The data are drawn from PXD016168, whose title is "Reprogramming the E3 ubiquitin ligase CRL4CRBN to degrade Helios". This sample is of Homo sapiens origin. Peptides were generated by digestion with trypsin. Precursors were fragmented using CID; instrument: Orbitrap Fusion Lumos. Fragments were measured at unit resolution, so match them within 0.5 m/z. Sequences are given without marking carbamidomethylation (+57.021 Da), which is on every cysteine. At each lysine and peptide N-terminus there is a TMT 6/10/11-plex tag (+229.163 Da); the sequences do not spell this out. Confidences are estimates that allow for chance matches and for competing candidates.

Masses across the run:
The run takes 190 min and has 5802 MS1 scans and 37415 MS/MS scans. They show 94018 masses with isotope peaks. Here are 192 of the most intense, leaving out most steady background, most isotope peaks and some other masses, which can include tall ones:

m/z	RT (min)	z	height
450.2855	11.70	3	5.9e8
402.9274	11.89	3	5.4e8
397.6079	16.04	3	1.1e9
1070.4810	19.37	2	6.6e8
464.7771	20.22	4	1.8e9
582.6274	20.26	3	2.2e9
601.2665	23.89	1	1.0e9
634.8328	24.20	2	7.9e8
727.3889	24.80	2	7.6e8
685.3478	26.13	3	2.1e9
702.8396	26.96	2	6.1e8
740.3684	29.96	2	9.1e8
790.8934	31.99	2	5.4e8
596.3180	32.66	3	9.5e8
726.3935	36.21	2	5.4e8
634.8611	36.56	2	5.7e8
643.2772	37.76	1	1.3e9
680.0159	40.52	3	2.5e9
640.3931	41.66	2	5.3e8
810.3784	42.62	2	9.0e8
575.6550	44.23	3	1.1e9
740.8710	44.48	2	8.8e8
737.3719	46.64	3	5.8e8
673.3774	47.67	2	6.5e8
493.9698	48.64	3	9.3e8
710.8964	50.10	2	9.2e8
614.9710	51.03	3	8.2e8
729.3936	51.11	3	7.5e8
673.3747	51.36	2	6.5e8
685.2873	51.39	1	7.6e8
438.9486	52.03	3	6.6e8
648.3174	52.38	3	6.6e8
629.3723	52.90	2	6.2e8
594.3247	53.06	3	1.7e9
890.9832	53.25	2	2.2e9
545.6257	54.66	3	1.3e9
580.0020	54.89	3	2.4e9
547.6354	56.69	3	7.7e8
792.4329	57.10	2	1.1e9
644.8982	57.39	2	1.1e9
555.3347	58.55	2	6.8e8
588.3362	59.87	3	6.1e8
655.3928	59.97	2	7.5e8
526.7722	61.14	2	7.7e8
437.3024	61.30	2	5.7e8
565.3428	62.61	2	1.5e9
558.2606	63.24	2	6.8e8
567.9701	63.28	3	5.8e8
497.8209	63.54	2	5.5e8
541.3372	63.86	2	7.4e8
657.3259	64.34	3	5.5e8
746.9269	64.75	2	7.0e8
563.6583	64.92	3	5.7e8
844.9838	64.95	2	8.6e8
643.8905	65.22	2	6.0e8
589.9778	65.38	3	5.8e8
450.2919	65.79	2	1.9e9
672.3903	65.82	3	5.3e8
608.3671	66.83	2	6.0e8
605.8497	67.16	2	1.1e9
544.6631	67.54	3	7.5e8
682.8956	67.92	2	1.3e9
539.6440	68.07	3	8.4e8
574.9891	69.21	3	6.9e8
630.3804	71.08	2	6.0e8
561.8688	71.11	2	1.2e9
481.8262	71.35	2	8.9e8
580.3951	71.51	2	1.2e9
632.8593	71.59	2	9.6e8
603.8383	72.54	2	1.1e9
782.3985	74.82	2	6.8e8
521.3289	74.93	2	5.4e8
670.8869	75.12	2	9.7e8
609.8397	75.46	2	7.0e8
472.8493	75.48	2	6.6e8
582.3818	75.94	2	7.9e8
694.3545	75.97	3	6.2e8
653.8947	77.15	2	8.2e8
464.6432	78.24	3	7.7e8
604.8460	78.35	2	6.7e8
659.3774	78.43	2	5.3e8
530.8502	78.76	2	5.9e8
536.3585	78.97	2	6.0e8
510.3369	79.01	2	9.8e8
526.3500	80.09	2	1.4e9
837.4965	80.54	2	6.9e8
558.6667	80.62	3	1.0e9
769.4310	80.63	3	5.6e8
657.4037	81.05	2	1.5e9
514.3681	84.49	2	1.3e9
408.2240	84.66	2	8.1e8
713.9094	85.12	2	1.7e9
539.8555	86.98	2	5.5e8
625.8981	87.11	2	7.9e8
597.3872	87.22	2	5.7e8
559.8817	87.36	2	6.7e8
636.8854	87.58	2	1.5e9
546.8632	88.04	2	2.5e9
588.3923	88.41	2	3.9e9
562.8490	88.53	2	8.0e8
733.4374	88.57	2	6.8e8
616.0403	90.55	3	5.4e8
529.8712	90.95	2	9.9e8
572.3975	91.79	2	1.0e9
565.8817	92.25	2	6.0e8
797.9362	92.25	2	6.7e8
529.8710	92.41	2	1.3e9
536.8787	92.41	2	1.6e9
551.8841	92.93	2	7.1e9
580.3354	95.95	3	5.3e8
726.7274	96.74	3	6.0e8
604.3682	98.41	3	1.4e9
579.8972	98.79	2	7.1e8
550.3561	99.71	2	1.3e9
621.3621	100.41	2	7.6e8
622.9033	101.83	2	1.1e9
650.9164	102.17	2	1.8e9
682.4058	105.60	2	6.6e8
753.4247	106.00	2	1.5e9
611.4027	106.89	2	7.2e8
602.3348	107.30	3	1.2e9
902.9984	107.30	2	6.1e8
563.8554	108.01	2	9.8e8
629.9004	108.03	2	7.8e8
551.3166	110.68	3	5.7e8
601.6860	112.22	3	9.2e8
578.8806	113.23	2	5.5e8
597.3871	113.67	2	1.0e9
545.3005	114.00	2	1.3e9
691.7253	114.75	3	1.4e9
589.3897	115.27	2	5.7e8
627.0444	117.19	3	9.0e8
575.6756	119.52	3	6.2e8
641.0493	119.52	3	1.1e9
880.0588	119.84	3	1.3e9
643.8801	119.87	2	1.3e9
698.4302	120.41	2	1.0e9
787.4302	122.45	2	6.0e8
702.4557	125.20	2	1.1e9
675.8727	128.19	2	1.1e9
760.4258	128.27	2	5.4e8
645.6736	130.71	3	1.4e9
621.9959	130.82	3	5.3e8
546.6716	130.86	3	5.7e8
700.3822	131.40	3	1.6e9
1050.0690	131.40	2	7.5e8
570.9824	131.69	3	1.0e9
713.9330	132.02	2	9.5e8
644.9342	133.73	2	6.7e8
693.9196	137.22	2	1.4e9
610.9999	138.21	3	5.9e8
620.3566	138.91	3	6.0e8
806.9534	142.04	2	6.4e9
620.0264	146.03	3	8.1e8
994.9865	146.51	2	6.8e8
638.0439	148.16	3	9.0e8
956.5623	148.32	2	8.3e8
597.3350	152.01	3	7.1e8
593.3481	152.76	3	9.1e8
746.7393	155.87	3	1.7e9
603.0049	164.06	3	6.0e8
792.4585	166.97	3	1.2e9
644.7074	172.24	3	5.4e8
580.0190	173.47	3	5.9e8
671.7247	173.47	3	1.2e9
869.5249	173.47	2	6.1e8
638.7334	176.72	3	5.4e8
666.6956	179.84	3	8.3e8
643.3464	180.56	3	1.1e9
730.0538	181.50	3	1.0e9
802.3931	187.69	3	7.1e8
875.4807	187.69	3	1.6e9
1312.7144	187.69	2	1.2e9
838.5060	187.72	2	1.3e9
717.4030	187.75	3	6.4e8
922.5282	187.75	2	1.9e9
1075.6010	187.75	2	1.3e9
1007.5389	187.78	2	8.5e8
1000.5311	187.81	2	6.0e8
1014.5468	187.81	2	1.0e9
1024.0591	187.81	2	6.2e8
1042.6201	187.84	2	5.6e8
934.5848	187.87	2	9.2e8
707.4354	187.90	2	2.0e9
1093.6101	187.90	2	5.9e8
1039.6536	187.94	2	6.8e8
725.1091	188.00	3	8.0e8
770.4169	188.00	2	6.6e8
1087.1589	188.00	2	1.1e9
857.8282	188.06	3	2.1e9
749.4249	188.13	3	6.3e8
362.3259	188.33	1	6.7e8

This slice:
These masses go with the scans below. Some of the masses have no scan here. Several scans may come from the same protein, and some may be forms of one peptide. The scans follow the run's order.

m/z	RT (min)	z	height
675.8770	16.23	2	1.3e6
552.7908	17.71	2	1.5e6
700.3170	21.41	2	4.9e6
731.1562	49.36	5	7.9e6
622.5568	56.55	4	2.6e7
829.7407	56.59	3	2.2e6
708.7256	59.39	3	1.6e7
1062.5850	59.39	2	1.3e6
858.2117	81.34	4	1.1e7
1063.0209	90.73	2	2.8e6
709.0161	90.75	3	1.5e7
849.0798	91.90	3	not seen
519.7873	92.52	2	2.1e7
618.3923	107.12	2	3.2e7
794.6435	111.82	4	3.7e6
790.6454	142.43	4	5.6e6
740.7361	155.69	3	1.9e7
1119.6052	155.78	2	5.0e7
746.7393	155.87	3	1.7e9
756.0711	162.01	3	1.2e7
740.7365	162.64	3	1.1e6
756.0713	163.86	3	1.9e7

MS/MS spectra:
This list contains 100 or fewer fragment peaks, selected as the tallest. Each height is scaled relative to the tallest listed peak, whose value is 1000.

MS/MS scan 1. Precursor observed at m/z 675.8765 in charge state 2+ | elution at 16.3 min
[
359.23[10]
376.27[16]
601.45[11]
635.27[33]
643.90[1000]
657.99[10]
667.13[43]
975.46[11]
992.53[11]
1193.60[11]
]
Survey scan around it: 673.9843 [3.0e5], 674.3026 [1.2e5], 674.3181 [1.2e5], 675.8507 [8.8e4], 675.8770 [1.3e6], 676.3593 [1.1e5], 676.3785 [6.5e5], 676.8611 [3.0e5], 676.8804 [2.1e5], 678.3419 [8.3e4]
First choice: ENQGVMSK
Certainty: 85%
Annotation: {"y1": 376.27, "y7": 992.53, "precursor-H2O++": 667.13}

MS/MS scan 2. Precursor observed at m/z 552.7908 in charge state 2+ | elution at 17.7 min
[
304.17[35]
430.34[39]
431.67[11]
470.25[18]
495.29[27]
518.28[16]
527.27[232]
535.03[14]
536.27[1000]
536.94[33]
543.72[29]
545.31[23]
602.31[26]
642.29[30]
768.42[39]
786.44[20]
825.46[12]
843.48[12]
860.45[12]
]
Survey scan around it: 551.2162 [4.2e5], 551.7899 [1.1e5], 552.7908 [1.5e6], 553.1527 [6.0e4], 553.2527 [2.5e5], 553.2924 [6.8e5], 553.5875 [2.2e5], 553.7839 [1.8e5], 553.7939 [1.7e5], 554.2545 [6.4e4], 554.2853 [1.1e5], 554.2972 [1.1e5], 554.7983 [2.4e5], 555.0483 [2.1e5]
First choice: not identified

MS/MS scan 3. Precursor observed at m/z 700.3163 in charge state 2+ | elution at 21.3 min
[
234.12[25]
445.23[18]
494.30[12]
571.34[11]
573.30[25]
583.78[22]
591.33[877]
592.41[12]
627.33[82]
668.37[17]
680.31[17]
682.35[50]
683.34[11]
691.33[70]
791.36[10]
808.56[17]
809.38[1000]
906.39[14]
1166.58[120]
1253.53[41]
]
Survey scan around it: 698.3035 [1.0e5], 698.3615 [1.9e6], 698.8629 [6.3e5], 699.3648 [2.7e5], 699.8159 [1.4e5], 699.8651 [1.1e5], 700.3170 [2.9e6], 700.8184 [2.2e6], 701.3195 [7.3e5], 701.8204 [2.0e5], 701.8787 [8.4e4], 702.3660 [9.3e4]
First choice: M(+15.99)DSTEPPYSQ
Certainty: 99%
From: Elongation factor 1-alpha 1 (EEF1A1, P68104) (or a close relative)
Annotation: {"y2": 234.12, "y4": 494.30, "y5": 591.33, "b4": 680.31, "b5": 809.38, "b6": 906.39, "b8": 1166.58, "b9": 1253.53, "b9++": 627.33, "y5-H2O": 573.30, "b5-H2O": 791.36, "precursor-H2O++": 691.33, "y5 isotope": 592.41}

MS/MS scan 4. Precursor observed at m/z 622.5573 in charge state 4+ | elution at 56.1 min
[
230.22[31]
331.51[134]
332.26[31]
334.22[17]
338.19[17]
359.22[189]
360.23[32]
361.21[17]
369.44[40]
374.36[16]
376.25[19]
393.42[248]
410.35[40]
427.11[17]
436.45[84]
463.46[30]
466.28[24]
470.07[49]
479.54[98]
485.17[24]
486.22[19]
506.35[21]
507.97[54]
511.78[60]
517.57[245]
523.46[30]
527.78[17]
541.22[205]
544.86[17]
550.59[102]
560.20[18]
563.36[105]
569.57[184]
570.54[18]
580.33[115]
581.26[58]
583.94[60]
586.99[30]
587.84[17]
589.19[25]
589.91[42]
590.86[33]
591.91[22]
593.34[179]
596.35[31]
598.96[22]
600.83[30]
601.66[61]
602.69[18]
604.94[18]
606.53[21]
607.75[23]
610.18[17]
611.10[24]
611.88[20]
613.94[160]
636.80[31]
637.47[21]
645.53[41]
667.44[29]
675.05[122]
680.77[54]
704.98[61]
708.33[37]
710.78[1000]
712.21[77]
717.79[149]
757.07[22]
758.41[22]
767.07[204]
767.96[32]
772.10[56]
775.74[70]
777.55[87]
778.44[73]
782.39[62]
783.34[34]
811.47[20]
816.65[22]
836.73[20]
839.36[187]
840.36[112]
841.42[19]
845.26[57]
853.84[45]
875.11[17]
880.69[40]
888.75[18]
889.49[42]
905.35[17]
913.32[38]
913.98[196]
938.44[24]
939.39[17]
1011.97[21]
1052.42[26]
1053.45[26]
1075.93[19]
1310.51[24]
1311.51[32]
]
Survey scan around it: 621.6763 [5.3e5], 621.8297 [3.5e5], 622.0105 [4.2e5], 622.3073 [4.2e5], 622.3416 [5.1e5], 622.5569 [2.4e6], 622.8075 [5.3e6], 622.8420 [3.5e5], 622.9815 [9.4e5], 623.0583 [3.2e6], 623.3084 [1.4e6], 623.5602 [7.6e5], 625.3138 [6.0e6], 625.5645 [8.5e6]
First choice: EFRPFRDEENVGAMNQYR
Certainty: 99%
From: Serine/threonine-protein kinase RIO2 (RIOK2, Q9BVS4)
Annotation: {"y3": 466.28, "y4": 580.33, "y6": 782.39, "y7": 839.36, "y8": 938.44, "y9": 1052.42, "y11": 1310.51, "y17+++": 710.78, "b1": 359.22, "b2": 506.35, "b9+++": 479.54, "b10+++": 517.57, "b11+++": 550.59, "b12+++": 569.57, "b13+++": 593.34, "b15+++": 675.05, "y4-NH3 or b12-H2O+++": 563.36, "b1 isotope": 360.23, "y4 isotope": 581.26, "y6 isotope": 783.34, "y7 isotope": 840.36, "y8 isotope": 939.39}

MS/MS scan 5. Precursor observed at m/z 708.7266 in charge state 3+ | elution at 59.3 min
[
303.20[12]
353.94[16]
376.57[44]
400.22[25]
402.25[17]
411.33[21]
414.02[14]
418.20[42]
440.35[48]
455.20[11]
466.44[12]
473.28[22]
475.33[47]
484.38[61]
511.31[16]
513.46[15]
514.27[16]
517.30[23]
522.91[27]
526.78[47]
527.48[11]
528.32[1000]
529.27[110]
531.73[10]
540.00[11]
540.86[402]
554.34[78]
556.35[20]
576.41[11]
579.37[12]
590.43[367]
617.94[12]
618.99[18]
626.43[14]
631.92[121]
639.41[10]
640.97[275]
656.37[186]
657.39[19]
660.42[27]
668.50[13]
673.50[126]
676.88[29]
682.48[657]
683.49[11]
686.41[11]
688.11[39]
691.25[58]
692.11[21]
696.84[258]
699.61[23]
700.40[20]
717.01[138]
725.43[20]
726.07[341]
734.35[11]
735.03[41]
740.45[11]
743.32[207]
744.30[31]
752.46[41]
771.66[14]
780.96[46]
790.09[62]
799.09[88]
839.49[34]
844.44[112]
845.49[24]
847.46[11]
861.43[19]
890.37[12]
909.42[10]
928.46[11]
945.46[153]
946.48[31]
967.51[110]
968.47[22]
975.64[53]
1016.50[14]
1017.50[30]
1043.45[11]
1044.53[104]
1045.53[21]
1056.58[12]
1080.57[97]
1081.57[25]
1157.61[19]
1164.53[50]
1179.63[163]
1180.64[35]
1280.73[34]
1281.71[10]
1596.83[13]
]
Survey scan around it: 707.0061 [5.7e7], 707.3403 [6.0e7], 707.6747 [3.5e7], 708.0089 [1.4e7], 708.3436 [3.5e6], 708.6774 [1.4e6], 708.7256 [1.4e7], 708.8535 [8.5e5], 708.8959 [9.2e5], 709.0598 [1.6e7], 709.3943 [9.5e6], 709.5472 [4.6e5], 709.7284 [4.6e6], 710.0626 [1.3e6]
First choice: PINPTSQIVTTSQPQQR
Certainty: 99%
From: Protein lin-54 homolog (LIN54, Q6MZP7)
Annotation: {"y4": 528.32, "y5": 656.37, "y6": 743.32, "y7": 844.44, "y8": 945.46, "y8++": 473.28, "y9": 1044.53, "y9++": 522.91, "y10": 1157.61, "b2": 440.35, "b3": 554.34, "b5": 752.46, "b6": 839.49, "b7": 967.51, "b8": 1080.57, "b8++": 540.86, "b9": 1179.63, "b9++": 590.43, "b10": 1280.73, "b10++": 640.97, "b12++": 735.03, "b13": 1596.83, "b13++": 799.09, "b16++": 975.64, "y6-H2O": 725.43, "b10-H2O++": 631.92, "b11-H2O++": 682.48, "b12-H2O++": 726.07, "b13-H2O++": 790.09, "y4 isotope": 529.27, "y5 isotope": 657.39, "y6 isotope": 744.30, "y7 isotope": 845.49, "y8 isotope": 946.48, "b7 isotope": 968.47, "y9 isotope": 1045.53, "b8 isotope": 1081.57, "b9 isotope": 1180.64, "b10 isotope": 1281.71}

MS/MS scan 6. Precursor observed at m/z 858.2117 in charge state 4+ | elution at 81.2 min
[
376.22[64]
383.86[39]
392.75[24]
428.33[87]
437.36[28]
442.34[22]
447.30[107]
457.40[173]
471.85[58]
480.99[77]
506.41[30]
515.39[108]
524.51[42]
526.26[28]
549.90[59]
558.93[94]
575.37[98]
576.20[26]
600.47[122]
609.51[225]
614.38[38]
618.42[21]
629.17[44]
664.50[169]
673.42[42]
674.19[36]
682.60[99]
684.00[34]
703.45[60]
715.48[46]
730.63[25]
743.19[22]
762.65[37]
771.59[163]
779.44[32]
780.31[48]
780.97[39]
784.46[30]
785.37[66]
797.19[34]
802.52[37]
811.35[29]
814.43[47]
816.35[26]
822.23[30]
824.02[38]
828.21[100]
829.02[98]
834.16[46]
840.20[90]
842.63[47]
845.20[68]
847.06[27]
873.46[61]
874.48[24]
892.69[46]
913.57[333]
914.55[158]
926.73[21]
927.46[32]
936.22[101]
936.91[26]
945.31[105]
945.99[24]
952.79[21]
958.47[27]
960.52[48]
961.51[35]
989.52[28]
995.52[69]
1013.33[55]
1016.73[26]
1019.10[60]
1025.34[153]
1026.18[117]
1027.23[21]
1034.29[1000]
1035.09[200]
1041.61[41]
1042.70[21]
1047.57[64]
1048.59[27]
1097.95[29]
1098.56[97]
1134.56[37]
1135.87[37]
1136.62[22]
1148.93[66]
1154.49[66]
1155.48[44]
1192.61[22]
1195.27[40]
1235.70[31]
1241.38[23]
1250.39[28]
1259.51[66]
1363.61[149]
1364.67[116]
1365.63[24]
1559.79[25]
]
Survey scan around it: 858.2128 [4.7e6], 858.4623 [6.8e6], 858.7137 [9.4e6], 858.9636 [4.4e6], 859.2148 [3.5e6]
First choice: LVTATSASSSTQPVSQNPSTNTQPLQQAK
Certainty: 99%
From: Protein lin-54 homolog (LIN54, Q6MZP7)
Annotation: {"y1": 376.22, "y2": 447.30, "y3": 575.37, "y4": 703.45, "y6": 913.57, "y6++": 457.40, "y7": 1041.61, "y14++": 892.69, "y17++": 1034.29, "y18++": 1098.56, "b2": 442.34, "b4": 614.38, "b5": 715.48, "b6": 802.52, "b7": 873.46, "b8": 960.52, "b9": 1047.57, "b10": 1134.56, "b12": 1363.61, "b12++": 682.60, "b14": 1559.79, "b17++": 945.31, "b6-H2O": 784.46, "a3": 515.39, "y12++ or b14-H2O++": 771.59, "y15++ or b17-H2O++": 936.22, "y3 isotope": 576.20, "b7 isotope": 874.48, "y6 isotope": 914.55, "b8 isotope": 961.51, "y7 isotope": 1042.70, "b9 isotope": 1048.59, "b12 isotope": 1364.67}

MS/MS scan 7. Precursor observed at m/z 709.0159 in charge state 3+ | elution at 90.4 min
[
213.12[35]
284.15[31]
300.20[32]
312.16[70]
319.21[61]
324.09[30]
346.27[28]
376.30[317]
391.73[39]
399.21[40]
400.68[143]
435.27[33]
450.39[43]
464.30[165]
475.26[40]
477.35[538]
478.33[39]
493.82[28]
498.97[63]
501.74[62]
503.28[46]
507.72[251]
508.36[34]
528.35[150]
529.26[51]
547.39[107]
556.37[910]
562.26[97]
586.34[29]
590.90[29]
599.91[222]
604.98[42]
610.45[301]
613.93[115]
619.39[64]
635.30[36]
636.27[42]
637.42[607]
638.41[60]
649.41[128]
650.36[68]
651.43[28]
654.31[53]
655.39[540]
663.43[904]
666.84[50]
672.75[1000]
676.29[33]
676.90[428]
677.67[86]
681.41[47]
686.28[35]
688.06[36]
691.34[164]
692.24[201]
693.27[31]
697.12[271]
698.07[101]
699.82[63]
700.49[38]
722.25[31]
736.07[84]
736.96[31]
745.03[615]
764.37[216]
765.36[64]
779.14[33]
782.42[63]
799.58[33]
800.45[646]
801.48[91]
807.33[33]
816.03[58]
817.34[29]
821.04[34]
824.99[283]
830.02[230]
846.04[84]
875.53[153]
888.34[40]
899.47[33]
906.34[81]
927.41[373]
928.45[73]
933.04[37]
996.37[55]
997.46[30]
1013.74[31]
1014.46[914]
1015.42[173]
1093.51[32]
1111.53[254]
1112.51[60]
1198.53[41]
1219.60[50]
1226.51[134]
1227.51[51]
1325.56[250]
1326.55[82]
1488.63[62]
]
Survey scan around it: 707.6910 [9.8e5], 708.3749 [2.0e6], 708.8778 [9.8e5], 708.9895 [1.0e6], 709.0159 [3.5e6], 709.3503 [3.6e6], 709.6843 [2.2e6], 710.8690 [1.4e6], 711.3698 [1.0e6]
First choice: DGTFNYSPDVYCTK
Certainty: 99%
From: RING finger protein unkempt homolog (UNK, Q9C0B0)
Annotation: {"y1": 376.30, "y2": 477.35, "y3": 637.42, "y3++": 319.21, "y4": 800.45, "y4++": 400.68, "y5": 899.47, "y8": 1198.53, "y8++": 599.91, "y9++": 681.41, "b3": 503.28, "b5": 764.37, "b6": 927.41, "b6++": 464.30, "b9": 1226.51, "b9++": 613.93, "b10": 1325.56, "b10++": 663.43, "b11": 1488.63, "b11++": 745.03, "b12++": 824.99, "b13++": 875.53, "y3-H2O": 619.39, "y4-H2O": 782.42, "b10-H2O++": 654.31, "b11-H2O++": 736.07, "a3": 475.26, "b7++ or y6++": 507.72, "b8-H2O++ or y7-H2O++": 547.39, "b8++ or y7++": 556.37, "y6 or b7": 1014.46, "y7 or b8": 1111.53, "y2 isotope": 478.33, "y3 isotope": 638.41, "b5 isotope": 765.36, "y4 isotope": 801.48, "b6 isotope": 928.45, "b9 isotope": 1227.51, "b10 isotope": 1326.55}

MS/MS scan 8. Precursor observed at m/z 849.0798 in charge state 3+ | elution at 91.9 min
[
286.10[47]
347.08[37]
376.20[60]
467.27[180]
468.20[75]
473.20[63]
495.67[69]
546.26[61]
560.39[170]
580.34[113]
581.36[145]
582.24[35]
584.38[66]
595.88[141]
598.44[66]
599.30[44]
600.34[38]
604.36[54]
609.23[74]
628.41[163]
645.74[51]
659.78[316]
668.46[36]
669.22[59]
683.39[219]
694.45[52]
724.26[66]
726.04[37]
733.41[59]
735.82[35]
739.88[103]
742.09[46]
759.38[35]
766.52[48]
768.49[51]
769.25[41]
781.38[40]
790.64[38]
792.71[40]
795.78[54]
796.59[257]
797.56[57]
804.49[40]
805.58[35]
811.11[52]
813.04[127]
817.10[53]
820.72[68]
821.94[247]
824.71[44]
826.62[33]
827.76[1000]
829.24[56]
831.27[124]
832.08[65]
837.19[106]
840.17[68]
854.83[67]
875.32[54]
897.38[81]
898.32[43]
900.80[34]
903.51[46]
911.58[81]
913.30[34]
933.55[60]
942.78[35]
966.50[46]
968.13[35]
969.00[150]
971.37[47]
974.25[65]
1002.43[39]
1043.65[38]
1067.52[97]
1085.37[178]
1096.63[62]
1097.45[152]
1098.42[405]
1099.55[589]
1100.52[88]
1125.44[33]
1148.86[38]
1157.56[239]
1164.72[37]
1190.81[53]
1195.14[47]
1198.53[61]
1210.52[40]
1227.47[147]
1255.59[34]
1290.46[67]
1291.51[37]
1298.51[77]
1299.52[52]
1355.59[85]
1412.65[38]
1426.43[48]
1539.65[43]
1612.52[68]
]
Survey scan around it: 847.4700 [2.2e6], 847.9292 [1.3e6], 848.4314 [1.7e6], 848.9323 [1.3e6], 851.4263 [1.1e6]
First choice: LGLAVIHGEAQCTELDM(+15.99)DDGR
Certainty: 99%
From: Phosphoribosyl pyrophosphate synthase-associated protein 1 (PRPSAP1, Q14558)
Annotation: {"y3": 347.08, "y5": 609.23, "y6": 724.26, "y7": 837.19, "y8": 966.50, "y9": 1067.52, "y10": 1227.47, "y11": 1355.59, "y12": 1426.43, "y14": 1612.52, "y15++": 875.32, "b4": 584.38, "b5": 683.39, "b6": 796.59, "b7": 933.55, "b7++": 467.27, "b9++": 560.39, "b10": 1190.81, "b10++": 595.88, "b11++": 659.78, "b12++": 739.88, "b13++": 790.64, "b15++": 911.58, "b16++": 969.00, "b18++": 1099.55, "b19++": 1157.56, "b6 isotope": 797.56}

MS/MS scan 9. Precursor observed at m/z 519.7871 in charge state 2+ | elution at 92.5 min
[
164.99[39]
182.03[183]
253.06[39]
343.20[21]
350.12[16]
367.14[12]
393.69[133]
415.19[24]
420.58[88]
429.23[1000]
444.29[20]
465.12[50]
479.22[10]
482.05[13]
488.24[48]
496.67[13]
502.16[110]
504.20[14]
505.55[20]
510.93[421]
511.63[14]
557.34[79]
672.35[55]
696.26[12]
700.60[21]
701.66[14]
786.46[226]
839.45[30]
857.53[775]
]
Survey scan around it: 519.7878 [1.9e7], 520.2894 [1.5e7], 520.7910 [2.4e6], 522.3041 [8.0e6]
First choice: ITLDNAY
Certainty: 99%
From: Pyruvate kinase PKM (PKM, P14618)
Annotation: {"y1": 182.03, "y2": 253.06, "y3": 367.14, "b1": 343.20, "b2": 444.29, "b3": 557.34, "b4": 672.35, "b5": 786.46, "b6": 857.53, "y1-NH3": 164.99, "y3-NH3": 350.12, "y4-NH3": 465.12, "b6-H2O": 839.45, "precursor-H2O++": 510.93}

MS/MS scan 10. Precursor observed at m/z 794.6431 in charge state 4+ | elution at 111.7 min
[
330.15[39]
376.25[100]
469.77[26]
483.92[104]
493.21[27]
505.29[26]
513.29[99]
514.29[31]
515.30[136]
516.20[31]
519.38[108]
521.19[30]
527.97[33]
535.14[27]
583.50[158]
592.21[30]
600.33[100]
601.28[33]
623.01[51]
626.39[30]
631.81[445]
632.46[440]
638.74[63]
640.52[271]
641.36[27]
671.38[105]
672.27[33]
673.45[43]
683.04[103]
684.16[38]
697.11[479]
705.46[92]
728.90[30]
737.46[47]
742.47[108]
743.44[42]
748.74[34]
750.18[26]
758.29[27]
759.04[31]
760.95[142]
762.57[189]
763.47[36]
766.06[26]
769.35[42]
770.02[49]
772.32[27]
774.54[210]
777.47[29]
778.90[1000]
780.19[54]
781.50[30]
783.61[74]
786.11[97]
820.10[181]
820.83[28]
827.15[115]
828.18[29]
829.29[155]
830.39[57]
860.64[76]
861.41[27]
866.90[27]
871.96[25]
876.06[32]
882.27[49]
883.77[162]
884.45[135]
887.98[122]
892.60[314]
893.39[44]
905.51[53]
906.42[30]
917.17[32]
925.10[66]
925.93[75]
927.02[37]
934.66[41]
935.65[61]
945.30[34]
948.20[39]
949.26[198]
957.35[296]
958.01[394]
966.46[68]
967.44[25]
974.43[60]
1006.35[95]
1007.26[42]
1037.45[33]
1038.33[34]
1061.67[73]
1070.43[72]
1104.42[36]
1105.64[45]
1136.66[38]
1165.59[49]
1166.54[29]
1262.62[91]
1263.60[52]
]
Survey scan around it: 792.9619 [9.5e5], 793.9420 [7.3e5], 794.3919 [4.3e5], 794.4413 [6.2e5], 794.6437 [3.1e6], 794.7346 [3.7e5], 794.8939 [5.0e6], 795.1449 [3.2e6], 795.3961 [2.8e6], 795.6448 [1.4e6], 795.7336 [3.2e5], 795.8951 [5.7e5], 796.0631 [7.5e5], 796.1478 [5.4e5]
First choice: IGDWQHAQNIMDQM(+15.99)PPYYAASHK
Certainty: 99%
From: THO complex subunit 2 (THOC2, Q8NI27)
Annotation: {"y1": 376.25, "y2": 513.29, "y3": 600.33, "y4": 671.38, "y5": 742.47, "y6": 905.51, "y9": 1262.62, "y9++": 631.81, "y10++": 705.46, "y12++": 827.15, "y13++": 892.60, "y20+++": 887.98, "b3": 515.30, "b5": 829.29, "b6": 966.46, "b6++": 483.92, "b7": 1037.45, "b7++": 519.38, "b9++": 640.52, "b10++": 697.11, "b11++": 762.57, "b12++": 820.10, "b14++": 957.35, "b8++ or y8++": 583.50, "y15++ or b15++": 1006.35, "y2 isotope": 514.29, "b3 isotope": 516.20, "y3 isotope": 601.28, "y4 isotope": 672.27, "y5 isotope": 743.44, "b5 isotope": 830.39, "y6 isotope": 906.42, "b6 isotope": 967.44, "y9 isotope": 1263.60}

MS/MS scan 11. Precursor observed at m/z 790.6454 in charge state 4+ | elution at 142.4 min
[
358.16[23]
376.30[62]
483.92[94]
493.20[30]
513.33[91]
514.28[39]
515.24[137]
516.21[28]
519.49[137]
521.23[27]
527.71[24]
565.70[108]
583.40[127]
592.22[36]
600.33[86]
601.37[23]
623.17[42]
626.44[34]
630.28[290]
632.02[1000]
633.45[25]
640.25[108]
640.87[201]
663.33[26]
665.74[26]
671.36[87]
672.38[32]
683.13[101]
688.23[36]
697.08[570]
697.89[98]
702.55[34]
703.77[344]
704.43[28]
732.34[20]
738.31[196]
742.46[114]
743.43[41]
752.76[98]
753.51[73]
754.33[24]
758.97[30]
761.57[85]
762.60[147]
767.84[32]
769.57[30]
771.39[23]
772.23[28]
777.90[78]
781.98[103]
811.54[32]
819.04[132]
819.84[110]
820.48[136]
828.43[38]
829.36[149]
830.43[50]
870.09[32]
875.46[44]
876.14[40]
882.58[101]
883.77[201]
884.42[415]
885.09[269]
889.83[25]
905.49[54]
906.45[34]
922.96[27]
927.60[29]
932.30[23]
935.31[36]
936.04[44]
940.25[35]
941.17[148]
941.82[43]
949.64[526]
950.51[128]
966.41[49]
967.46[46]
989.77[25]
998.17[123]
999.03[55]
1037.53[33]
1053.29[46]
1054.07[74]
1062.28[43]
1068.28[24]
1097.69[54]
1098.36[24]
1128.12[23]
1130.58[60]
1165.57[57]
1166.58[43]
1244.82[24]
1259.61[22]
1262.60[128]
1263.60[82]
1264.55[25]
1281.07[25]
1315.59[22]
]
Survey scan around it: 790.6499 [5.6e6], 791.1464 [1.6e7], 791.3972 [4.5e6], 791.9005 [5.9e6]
Relative to scan 10, this peptide measures about 15.99 Da lighter. Shared peaks include that scan's y1, y2, y3, y4, y5, y6, y9 and y9++. Moved by the same mass, divided by the ion's charge: scan 10's b14++ to 949.64, y12++ to 819.04, y20+++ to 882.58.
First choice: IGDWQHAQNIMDQMPPYYAASHK
Certainty: 99%
From: THO complex subunit 2 (THOC2, Q8NI27)
Annotation: {"y1": 376.30, "y2": 513.33, "y3": 600.33, "y4": 671.36, "y5": 742.46, "y6": 905.49, "y9": 1262.60, "y9++": 632.02, "y11++": 761.57, "y12++": 819.04, "y14++": 941.17, "y20+++": 882.58, "b3": 515.24, "b5": 829.36, "b6": 966.41, "b6++": 483.92, "b7": 1037.53, "b7++": 519.49, "b9++": 640.25, "b10++": 697.08, "b11++": 762.60, "b13++": 883.77, "b14++": 949.64, "y15++ or b15++": 998.17, "y2 isotope": 514.28, "b3 isotope": 516.21, "y3 isotope": 601.37, "y4 isotope": 672.38, "y5 isotope": 743.43, "b5 isotope": 830.43, "y6 isotope": 906.45, "y9 isotope": 1263.60}

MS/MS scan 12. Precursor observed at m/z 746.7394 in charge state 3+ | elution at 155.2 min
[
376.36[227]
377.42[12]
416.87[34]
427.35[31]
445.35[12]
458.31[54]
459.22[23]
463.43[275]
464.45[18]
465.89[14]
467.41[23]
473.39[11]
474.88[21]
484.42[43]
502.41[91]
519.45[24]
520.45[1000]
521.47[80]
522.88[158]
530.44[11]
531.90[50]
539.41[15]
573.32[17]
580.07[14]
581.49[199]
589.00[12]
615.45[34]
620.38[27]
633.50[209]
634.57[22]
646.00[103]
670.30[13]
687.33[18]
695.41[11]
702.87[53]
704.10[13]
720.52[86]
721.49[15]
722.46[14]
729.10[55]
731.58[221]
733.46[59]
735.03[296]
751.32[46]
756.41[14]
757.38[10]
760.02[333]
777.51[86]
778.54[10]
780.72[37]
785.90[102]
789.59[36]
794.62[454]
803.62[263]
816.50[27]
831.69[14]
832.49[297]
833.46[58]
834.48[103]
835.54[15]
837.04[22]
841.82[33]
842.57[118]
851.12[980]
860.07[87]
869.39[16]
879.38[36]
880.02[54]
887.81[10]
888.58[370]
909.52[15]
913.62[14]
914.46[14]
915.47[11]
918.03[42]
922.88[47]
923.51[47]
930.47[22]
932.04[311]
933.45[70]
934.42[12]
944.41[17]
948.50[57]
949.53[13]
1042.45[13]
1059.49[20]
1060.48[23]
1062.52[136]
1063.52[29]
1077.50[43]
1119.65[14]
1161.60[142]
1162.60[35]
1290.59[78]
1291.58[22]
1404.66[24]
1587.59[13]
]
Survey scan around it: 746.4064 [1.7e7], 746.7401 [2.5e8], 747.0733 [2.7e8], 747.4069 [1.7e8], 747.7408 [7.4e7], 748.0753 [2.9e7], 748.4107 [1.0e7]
First choice: GADFLVTEVENGGSLGSK
Certainty: 99%
From: Pyruvate kinase PKM (PKM, P14618)
Annotation: {"y1": 376.36, "y2": 463.43, "y3": 520.45, "y4": 633.50, "y5": 720.52, "y6": 777.51, "y7": 834.48, "y8": 948.50, "y8++": 474.88, "y9": 1077.50, "b4": 620.38, "b5": 733.46, "b6": 832.49, "b7": 933.45, "b8": 1062.52, "b9": 1161.60, "b9++": 581.49, "b10": 1290.59, "b10++": 646.00, "b11": 1404.66, "b11++": 702.87, "b12++": 731.58, "b13++": 760.02, "b14++": 803.62, "b15++": 860.07, "b16++": 888.58, "b17++": 932.04, "y3-H2O": 502.41, "y4-H2O": 615.45, "y7-H2O": 816.50, "b14-H2O++": 794.62, "b15-H2O++": 851.12, "y1 isotope": 377.42, "y2 isotope": 464.45, "y3 isotope": 521.47, "y4 isotope": 634.57, "y5 isotope": 721.49, "y6 isotope": 778.54, "b6 isotope": 833.46, "y7 isotope": 835.54, "b7 isotope": 934.42, "y8 isotope": 949.53, "b8 isotope": 1063.52, "b9 isotope": 1162.60, "b10 isotope": 1291.58}

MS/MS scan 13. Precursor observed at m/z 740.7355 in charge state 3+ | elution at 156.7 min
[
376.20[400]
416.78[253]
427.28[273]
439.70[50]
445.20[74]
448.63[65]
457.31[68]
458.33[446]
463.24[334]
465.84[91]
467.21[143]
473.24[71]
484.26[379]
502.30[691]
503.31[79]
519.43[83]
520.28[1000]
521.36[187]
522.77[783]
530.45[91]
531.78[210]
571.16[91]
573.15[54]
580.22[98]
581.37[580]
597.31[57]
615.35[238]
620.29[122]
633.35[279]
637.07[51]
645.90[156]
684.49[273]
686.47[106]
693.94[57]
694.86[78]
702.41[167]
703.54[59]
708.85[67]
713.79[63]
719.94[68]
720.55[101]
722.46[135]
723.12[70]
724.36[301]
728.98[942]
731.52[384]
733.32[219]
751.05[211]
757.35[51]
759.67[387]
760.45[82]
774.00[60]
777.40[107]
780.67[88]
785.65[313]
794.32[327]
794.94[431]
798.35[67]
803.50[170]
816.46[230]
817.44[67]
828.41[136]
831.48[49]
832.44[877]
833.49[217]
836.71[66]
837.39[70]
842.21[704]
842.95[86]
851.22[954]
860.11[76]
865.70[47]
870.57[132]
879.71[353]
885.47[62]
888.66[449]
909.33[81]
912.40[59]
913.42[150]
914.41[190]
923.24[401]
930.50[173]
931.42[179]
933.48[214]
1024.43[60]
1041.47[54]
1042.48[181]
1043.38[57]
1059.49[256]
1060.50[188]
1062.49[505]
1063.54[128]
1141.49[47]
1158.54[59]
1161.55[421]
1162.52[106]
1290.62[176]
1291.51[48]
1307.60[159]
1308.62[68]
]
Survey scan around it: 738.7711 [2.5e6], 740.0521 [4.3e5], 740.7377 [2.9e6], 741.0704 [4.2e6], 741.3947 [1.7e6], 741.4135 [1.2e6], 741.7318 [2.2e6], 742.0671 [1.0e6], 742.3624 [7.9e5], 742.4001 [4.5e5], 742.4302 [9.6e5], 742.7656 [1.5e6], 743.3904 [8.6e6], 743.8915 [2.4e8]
First choice: unknown

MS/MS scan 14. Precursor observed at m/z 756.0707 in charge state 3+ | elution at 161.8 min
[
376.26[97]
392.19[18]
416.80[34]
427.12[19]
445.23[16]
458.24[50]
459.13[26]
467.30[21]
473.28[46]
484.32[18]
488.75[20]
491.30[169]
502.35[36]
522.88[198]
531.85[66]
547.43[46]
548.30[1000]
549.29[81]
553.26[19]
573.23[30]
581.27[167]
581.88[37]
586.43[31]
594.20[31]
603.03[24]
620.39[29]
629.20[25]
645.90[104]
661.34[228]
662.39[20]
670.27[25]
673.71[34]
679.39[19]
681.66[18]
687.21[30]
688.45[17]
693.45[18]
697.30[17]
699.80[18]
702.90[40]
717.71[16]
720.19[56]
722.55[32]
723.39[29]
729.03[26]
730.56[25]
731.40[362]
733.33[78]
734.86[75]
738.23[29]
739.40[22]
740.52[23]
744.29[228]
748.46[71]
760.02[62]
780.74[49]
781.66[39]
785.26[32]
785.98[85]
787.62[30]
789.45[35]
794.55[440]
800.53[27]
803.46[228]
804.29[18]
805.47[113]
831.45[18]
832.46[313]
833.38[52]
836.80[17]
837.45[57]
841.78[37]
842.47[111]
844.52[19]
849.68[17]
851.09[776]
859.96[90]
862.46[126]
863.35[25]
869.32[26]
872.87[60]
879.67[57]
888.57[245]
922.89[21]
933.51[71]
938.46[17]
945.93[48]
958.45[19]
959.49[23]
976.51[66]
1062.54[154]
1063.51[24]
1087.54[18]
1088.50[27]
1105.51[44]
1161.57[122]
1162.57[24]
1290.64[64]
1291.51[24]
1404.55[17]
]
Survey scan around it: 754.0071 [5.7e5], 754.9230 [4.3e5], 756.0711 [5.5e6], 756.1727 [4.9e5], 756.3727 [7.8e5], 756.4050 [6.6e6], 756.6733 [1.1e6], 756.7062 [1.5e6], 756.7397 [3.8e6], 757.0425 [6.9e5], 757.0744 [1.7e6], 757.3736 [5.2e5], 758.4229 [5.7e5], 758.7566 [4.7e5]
Compared with scan 12, this peptide measures about 27.99 Da heavier. Shared peaks include that scan's b9++, b10, b10++, b11++, b12++, b14++, b15++ and y1. Shifted by that mass: scan 12's y2 to 491.30, y3 to 548.30, y4 to 661.34, y5 to 748.46, y6 to 805.47.
First choice: GADFLVTEVENGGSLGS(+27.99)K
Certainty: 90%
From: Pyruvate kinase PKM (PKM, P14618)
Annotation: {"y1": 376.26, "y2": 491.30, "y3": 548.30, "y4": 661.34, "y5": 748.46, "y6": 805.47, "y7": 862.46, "y8": 976.51, "y8++": 488.75, "y9": 1105.51, "b4": 620.39, "b5": 733.33, "b6": 832.46, "b7": 933.51, "b8": 1062.54, "b9": 1161.57, "b9++": 581.27, "b10": 1290.64, "b10++": 645.90, "b11++": 702.90, "b12++": 731.40, "b14++": 803.46, "b15++": 859.96, "y8-NH3": 959.49, "b14-H2O++": 794.55, "b15-H2O++": 851.09, "b16++ or y15-H2O++": 888.57, "y3 isotope": 549.29, "y4 isotope": 662.39, "b6 isotope": 833.38, "y7 isotope": 863.35, "b8 isotope": 1063.51, "b9 isotope": 1162.57, "b10 isotope": 1291.51}

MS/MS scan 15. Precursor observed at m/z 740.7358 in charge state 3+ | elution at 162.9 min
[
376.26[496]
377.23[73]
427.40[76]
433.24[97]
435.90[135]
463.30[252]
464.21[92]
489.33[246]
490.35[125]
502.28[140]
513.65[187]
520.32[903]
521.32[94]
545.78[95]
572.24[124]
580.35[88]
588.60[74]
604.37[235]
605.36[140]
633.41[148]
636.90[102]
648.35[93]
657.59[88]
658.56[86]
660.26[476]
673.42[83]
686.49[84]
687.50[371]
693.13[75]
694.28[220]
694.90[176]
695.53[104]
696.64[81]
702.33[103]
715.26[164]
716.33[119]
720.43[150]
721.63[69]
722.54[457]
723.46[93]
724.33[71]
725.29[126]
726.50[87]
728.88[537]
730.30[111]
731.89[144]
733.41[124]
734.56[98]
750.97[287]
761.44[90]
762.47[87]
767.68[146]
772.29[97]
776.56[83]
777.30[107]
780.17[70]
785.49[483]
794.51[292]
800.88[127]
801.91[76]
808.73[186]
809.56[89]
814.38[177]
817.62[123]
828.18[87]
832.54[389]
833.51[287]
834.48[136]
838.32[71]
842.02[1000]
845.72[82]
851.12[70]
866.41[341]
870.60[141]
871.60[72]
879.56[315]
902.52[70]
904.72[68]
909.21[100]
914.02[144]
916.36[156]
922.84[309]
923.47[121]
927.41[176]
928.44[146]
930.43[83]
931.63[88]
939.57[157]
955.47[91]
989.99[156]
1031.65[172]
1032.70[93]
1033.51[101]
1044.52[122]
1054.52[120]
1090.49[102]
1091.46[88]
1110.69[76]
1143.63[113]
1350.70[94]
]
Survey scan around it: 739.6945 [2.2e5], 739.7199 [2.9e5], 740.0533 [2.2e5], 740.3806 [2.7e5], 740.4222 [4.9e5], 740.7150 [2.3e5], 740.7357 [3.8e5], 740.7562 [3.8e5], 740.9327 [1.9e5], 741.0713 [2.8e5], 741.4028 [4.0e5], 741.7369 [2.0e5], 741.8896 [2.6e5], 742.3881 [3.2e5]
Against scan 12, this peptide measures about 18.01 Da lighter. Shared peaks include scan 12's b5, b6, y1, y2, y3, y4, y5 and y6. Moved by the same mass, divided by the ion's charge: scan 12's b8 to 1044.52, b9 to 1143.63, b9++ to 572.24, b10++ to 636.90, b12++ to 722.54.
First choice: GADFLVT(-18.01)EVENGGSLGSK
Certainty: 55%
Also possible: GADFLVTE(-18.01)VENGGSLGSK, 25%
The fragments leave the site open.
From: Pyruvate kinase PKM (PKM, P14618)
Annotation (first sequence): {"y1": 376.26, "y2": 463.30, "y3": 520.32, "y4": 633.41, "y5": 720.43, "y6": 777.30, "y12++": 694.90, "y14++": 800.88, "b5": 733.41, "b6": 832.54, "b8": 1044.52, "b9": 1143.63, "b9++": 572.24, "b10++": 636.90, "b12++": 722.54, "b13++": 750.97, "b14++": 794.51, "b15++": 851.12, "b16++": 879.56, "b17++": 922.84, "y3-H2O": 502.28, "b14-H2O++": 785.49, "b15-H2O++": 842.02, "y1 isotope": 377.23, "y2 isotope": 464.21, "y3 isotope": 521.32}

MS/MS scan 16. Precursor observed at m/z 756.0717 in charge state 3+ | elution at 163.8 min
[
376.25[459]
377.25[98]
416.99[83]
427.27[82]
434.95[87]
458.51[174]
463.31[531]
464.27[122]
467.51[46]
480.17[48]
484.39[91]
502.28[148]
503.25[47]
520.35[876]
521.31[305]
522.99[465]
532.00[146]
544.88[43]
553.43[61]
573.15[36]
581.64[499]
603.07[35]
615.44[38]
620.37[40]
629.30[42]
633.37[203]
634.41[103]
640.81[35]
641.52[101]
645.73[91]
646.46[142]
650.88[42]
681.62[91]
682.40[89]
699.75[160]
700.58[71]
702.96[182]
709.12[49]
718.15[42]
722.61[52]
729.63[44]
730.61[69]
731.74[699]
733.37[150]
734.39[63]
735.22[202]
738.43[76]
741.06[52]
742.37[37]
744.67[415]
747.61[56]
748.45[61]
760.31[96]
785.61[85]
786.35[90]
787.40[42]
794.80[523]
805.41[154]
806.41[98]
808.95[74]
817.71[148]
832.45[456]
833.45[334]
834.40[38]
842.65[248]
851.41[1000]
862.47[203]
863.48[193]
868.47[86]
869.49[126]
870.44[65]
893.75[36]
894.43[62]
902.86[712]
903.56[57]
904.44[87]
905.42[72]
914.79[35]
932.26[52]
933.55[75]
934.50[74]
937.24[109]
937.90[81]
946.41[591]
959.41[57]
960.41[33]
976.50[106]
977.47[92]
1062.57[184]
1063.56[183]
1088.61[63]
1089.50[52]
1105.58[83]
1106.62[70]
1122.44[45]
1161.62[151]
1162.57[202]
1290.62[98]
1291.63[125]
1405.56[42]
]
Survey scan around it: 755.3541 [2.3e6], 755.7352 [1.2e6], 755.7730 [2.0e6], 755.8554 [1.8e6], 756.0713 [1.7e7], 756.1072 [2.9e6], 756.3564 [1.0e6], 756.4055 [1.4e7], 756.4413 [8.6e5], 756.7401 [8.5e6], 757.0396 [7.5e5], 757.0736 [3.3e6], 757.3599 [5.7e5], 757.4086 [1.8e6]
The same precursor as scan 14, but 2 min later. A modification may sit on another residue here, which would move the fragments between the two sites. The peaks in common include that scan's b11++, b12++, y1, y5, y6, y7, y8 and y9.
First choice: GADFLVTEVENGGS(+27.99)LGSK
Certainty: 90%
From: Pyruvate kinase PKM (PKM, P14618)
Annotation: {"y1": 376.25, "y2": 463.31, "y3": 520.35, "y4": 633.37, "y5": 748.45, "y6": 805.41, "y7": 862.47, "y8": 976.50, "y9": 1105.58, "y9++": 553.43, "b4": 620.37, "b5": 733.37, "b6": 832.45, "b7": 933.55, "b8": 1062.57, "b9": 1161.62, "b9++": 581.64, "b10": 1290.62, "b10++": 645.73, "b11++": 702.96, "b12++": 731.74, "b14++": 817.71, "b16++": 902.86, "b17++": 946.41, "y3-H2O": 502.28, "y4-H2O": 615.44, "y1 isotope": 377.25, "y2 isotope": 464.27, "y3 isotope": 521.31, "y4 isotope": 634.41, "b5 isotope": 734.39, "y6 isotope": 806.41, "y9 isotope": 1106.62}

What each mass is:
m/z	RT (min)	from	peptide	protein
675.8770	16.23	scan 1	ENQGVMSK	-
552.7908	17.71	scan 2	unlabelled	-
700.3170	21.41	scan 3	M(+15.99)DSTEPPYSQ	EEF1A1 (or a close relative)
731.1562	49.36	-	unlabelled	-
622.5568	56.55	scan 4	EFRPFRDEENVGAMNQYR	RIOK2
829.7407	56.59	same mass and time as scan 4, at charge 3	EFRPFRDEENVGAMNQYR	RIOK2
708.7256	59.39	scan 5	PINPTSQIVTTSQPQQR	LIN54
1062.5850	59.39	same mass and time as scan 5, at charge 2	PINPTSQIVTTSQPQQR	LIN54
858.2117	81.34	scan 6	LVTATSASSSTQPVSQNPSTNTQPLQQAK	LIN54
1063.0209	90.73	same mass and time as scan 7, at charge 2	DGTFNYSPDVYCTK	UNK
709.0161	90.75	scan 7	DGTFNYSPDVYCTK	UNK
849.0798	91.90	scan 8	LGLAVIHGEAQCTELDM(+15.99)DDGR	PRPSAP1
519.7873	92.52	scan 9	ITLDNAY	PKM
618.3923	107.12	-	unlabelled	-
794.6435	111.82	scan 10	IGDWQHAQNIMDQM(+15.99)PPYYAASHK	THOC2
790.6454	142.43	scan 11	IGDWQHAQNIMDQMPPYYAASHK	THOC2
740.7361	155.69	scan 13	unlabelled	-
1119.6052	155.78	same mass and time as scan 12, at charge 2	GADFLVTEVENGGSLGSK	PKM
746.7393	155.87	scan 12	GADFLVTEVENGGSLGSK	PKM
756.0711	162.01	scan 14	GADFLVTEVENGGSLGS(+27.99)K	PKM
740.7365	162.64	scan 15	GADFLVT(-18.01)EVENGGSLGSK (site uncertain)	PKM
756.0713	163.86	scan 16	GADFLVTEVENGGS(+27.99)LGSK	PKM

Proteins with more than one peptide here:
- Scans 5 and 6: 2 peptides of Protein lin-54 homolog (LIN54, Q6MZP7). These scans cover residues 363-391 and 419-435 of its 749 residues.
- Scans 9, 12, 14, 15 and 16: 2 peptides of Pyruvate kinase PKM (PKM, P14618). These scans cover residues 142-148 and 189-206 of its 531 residues.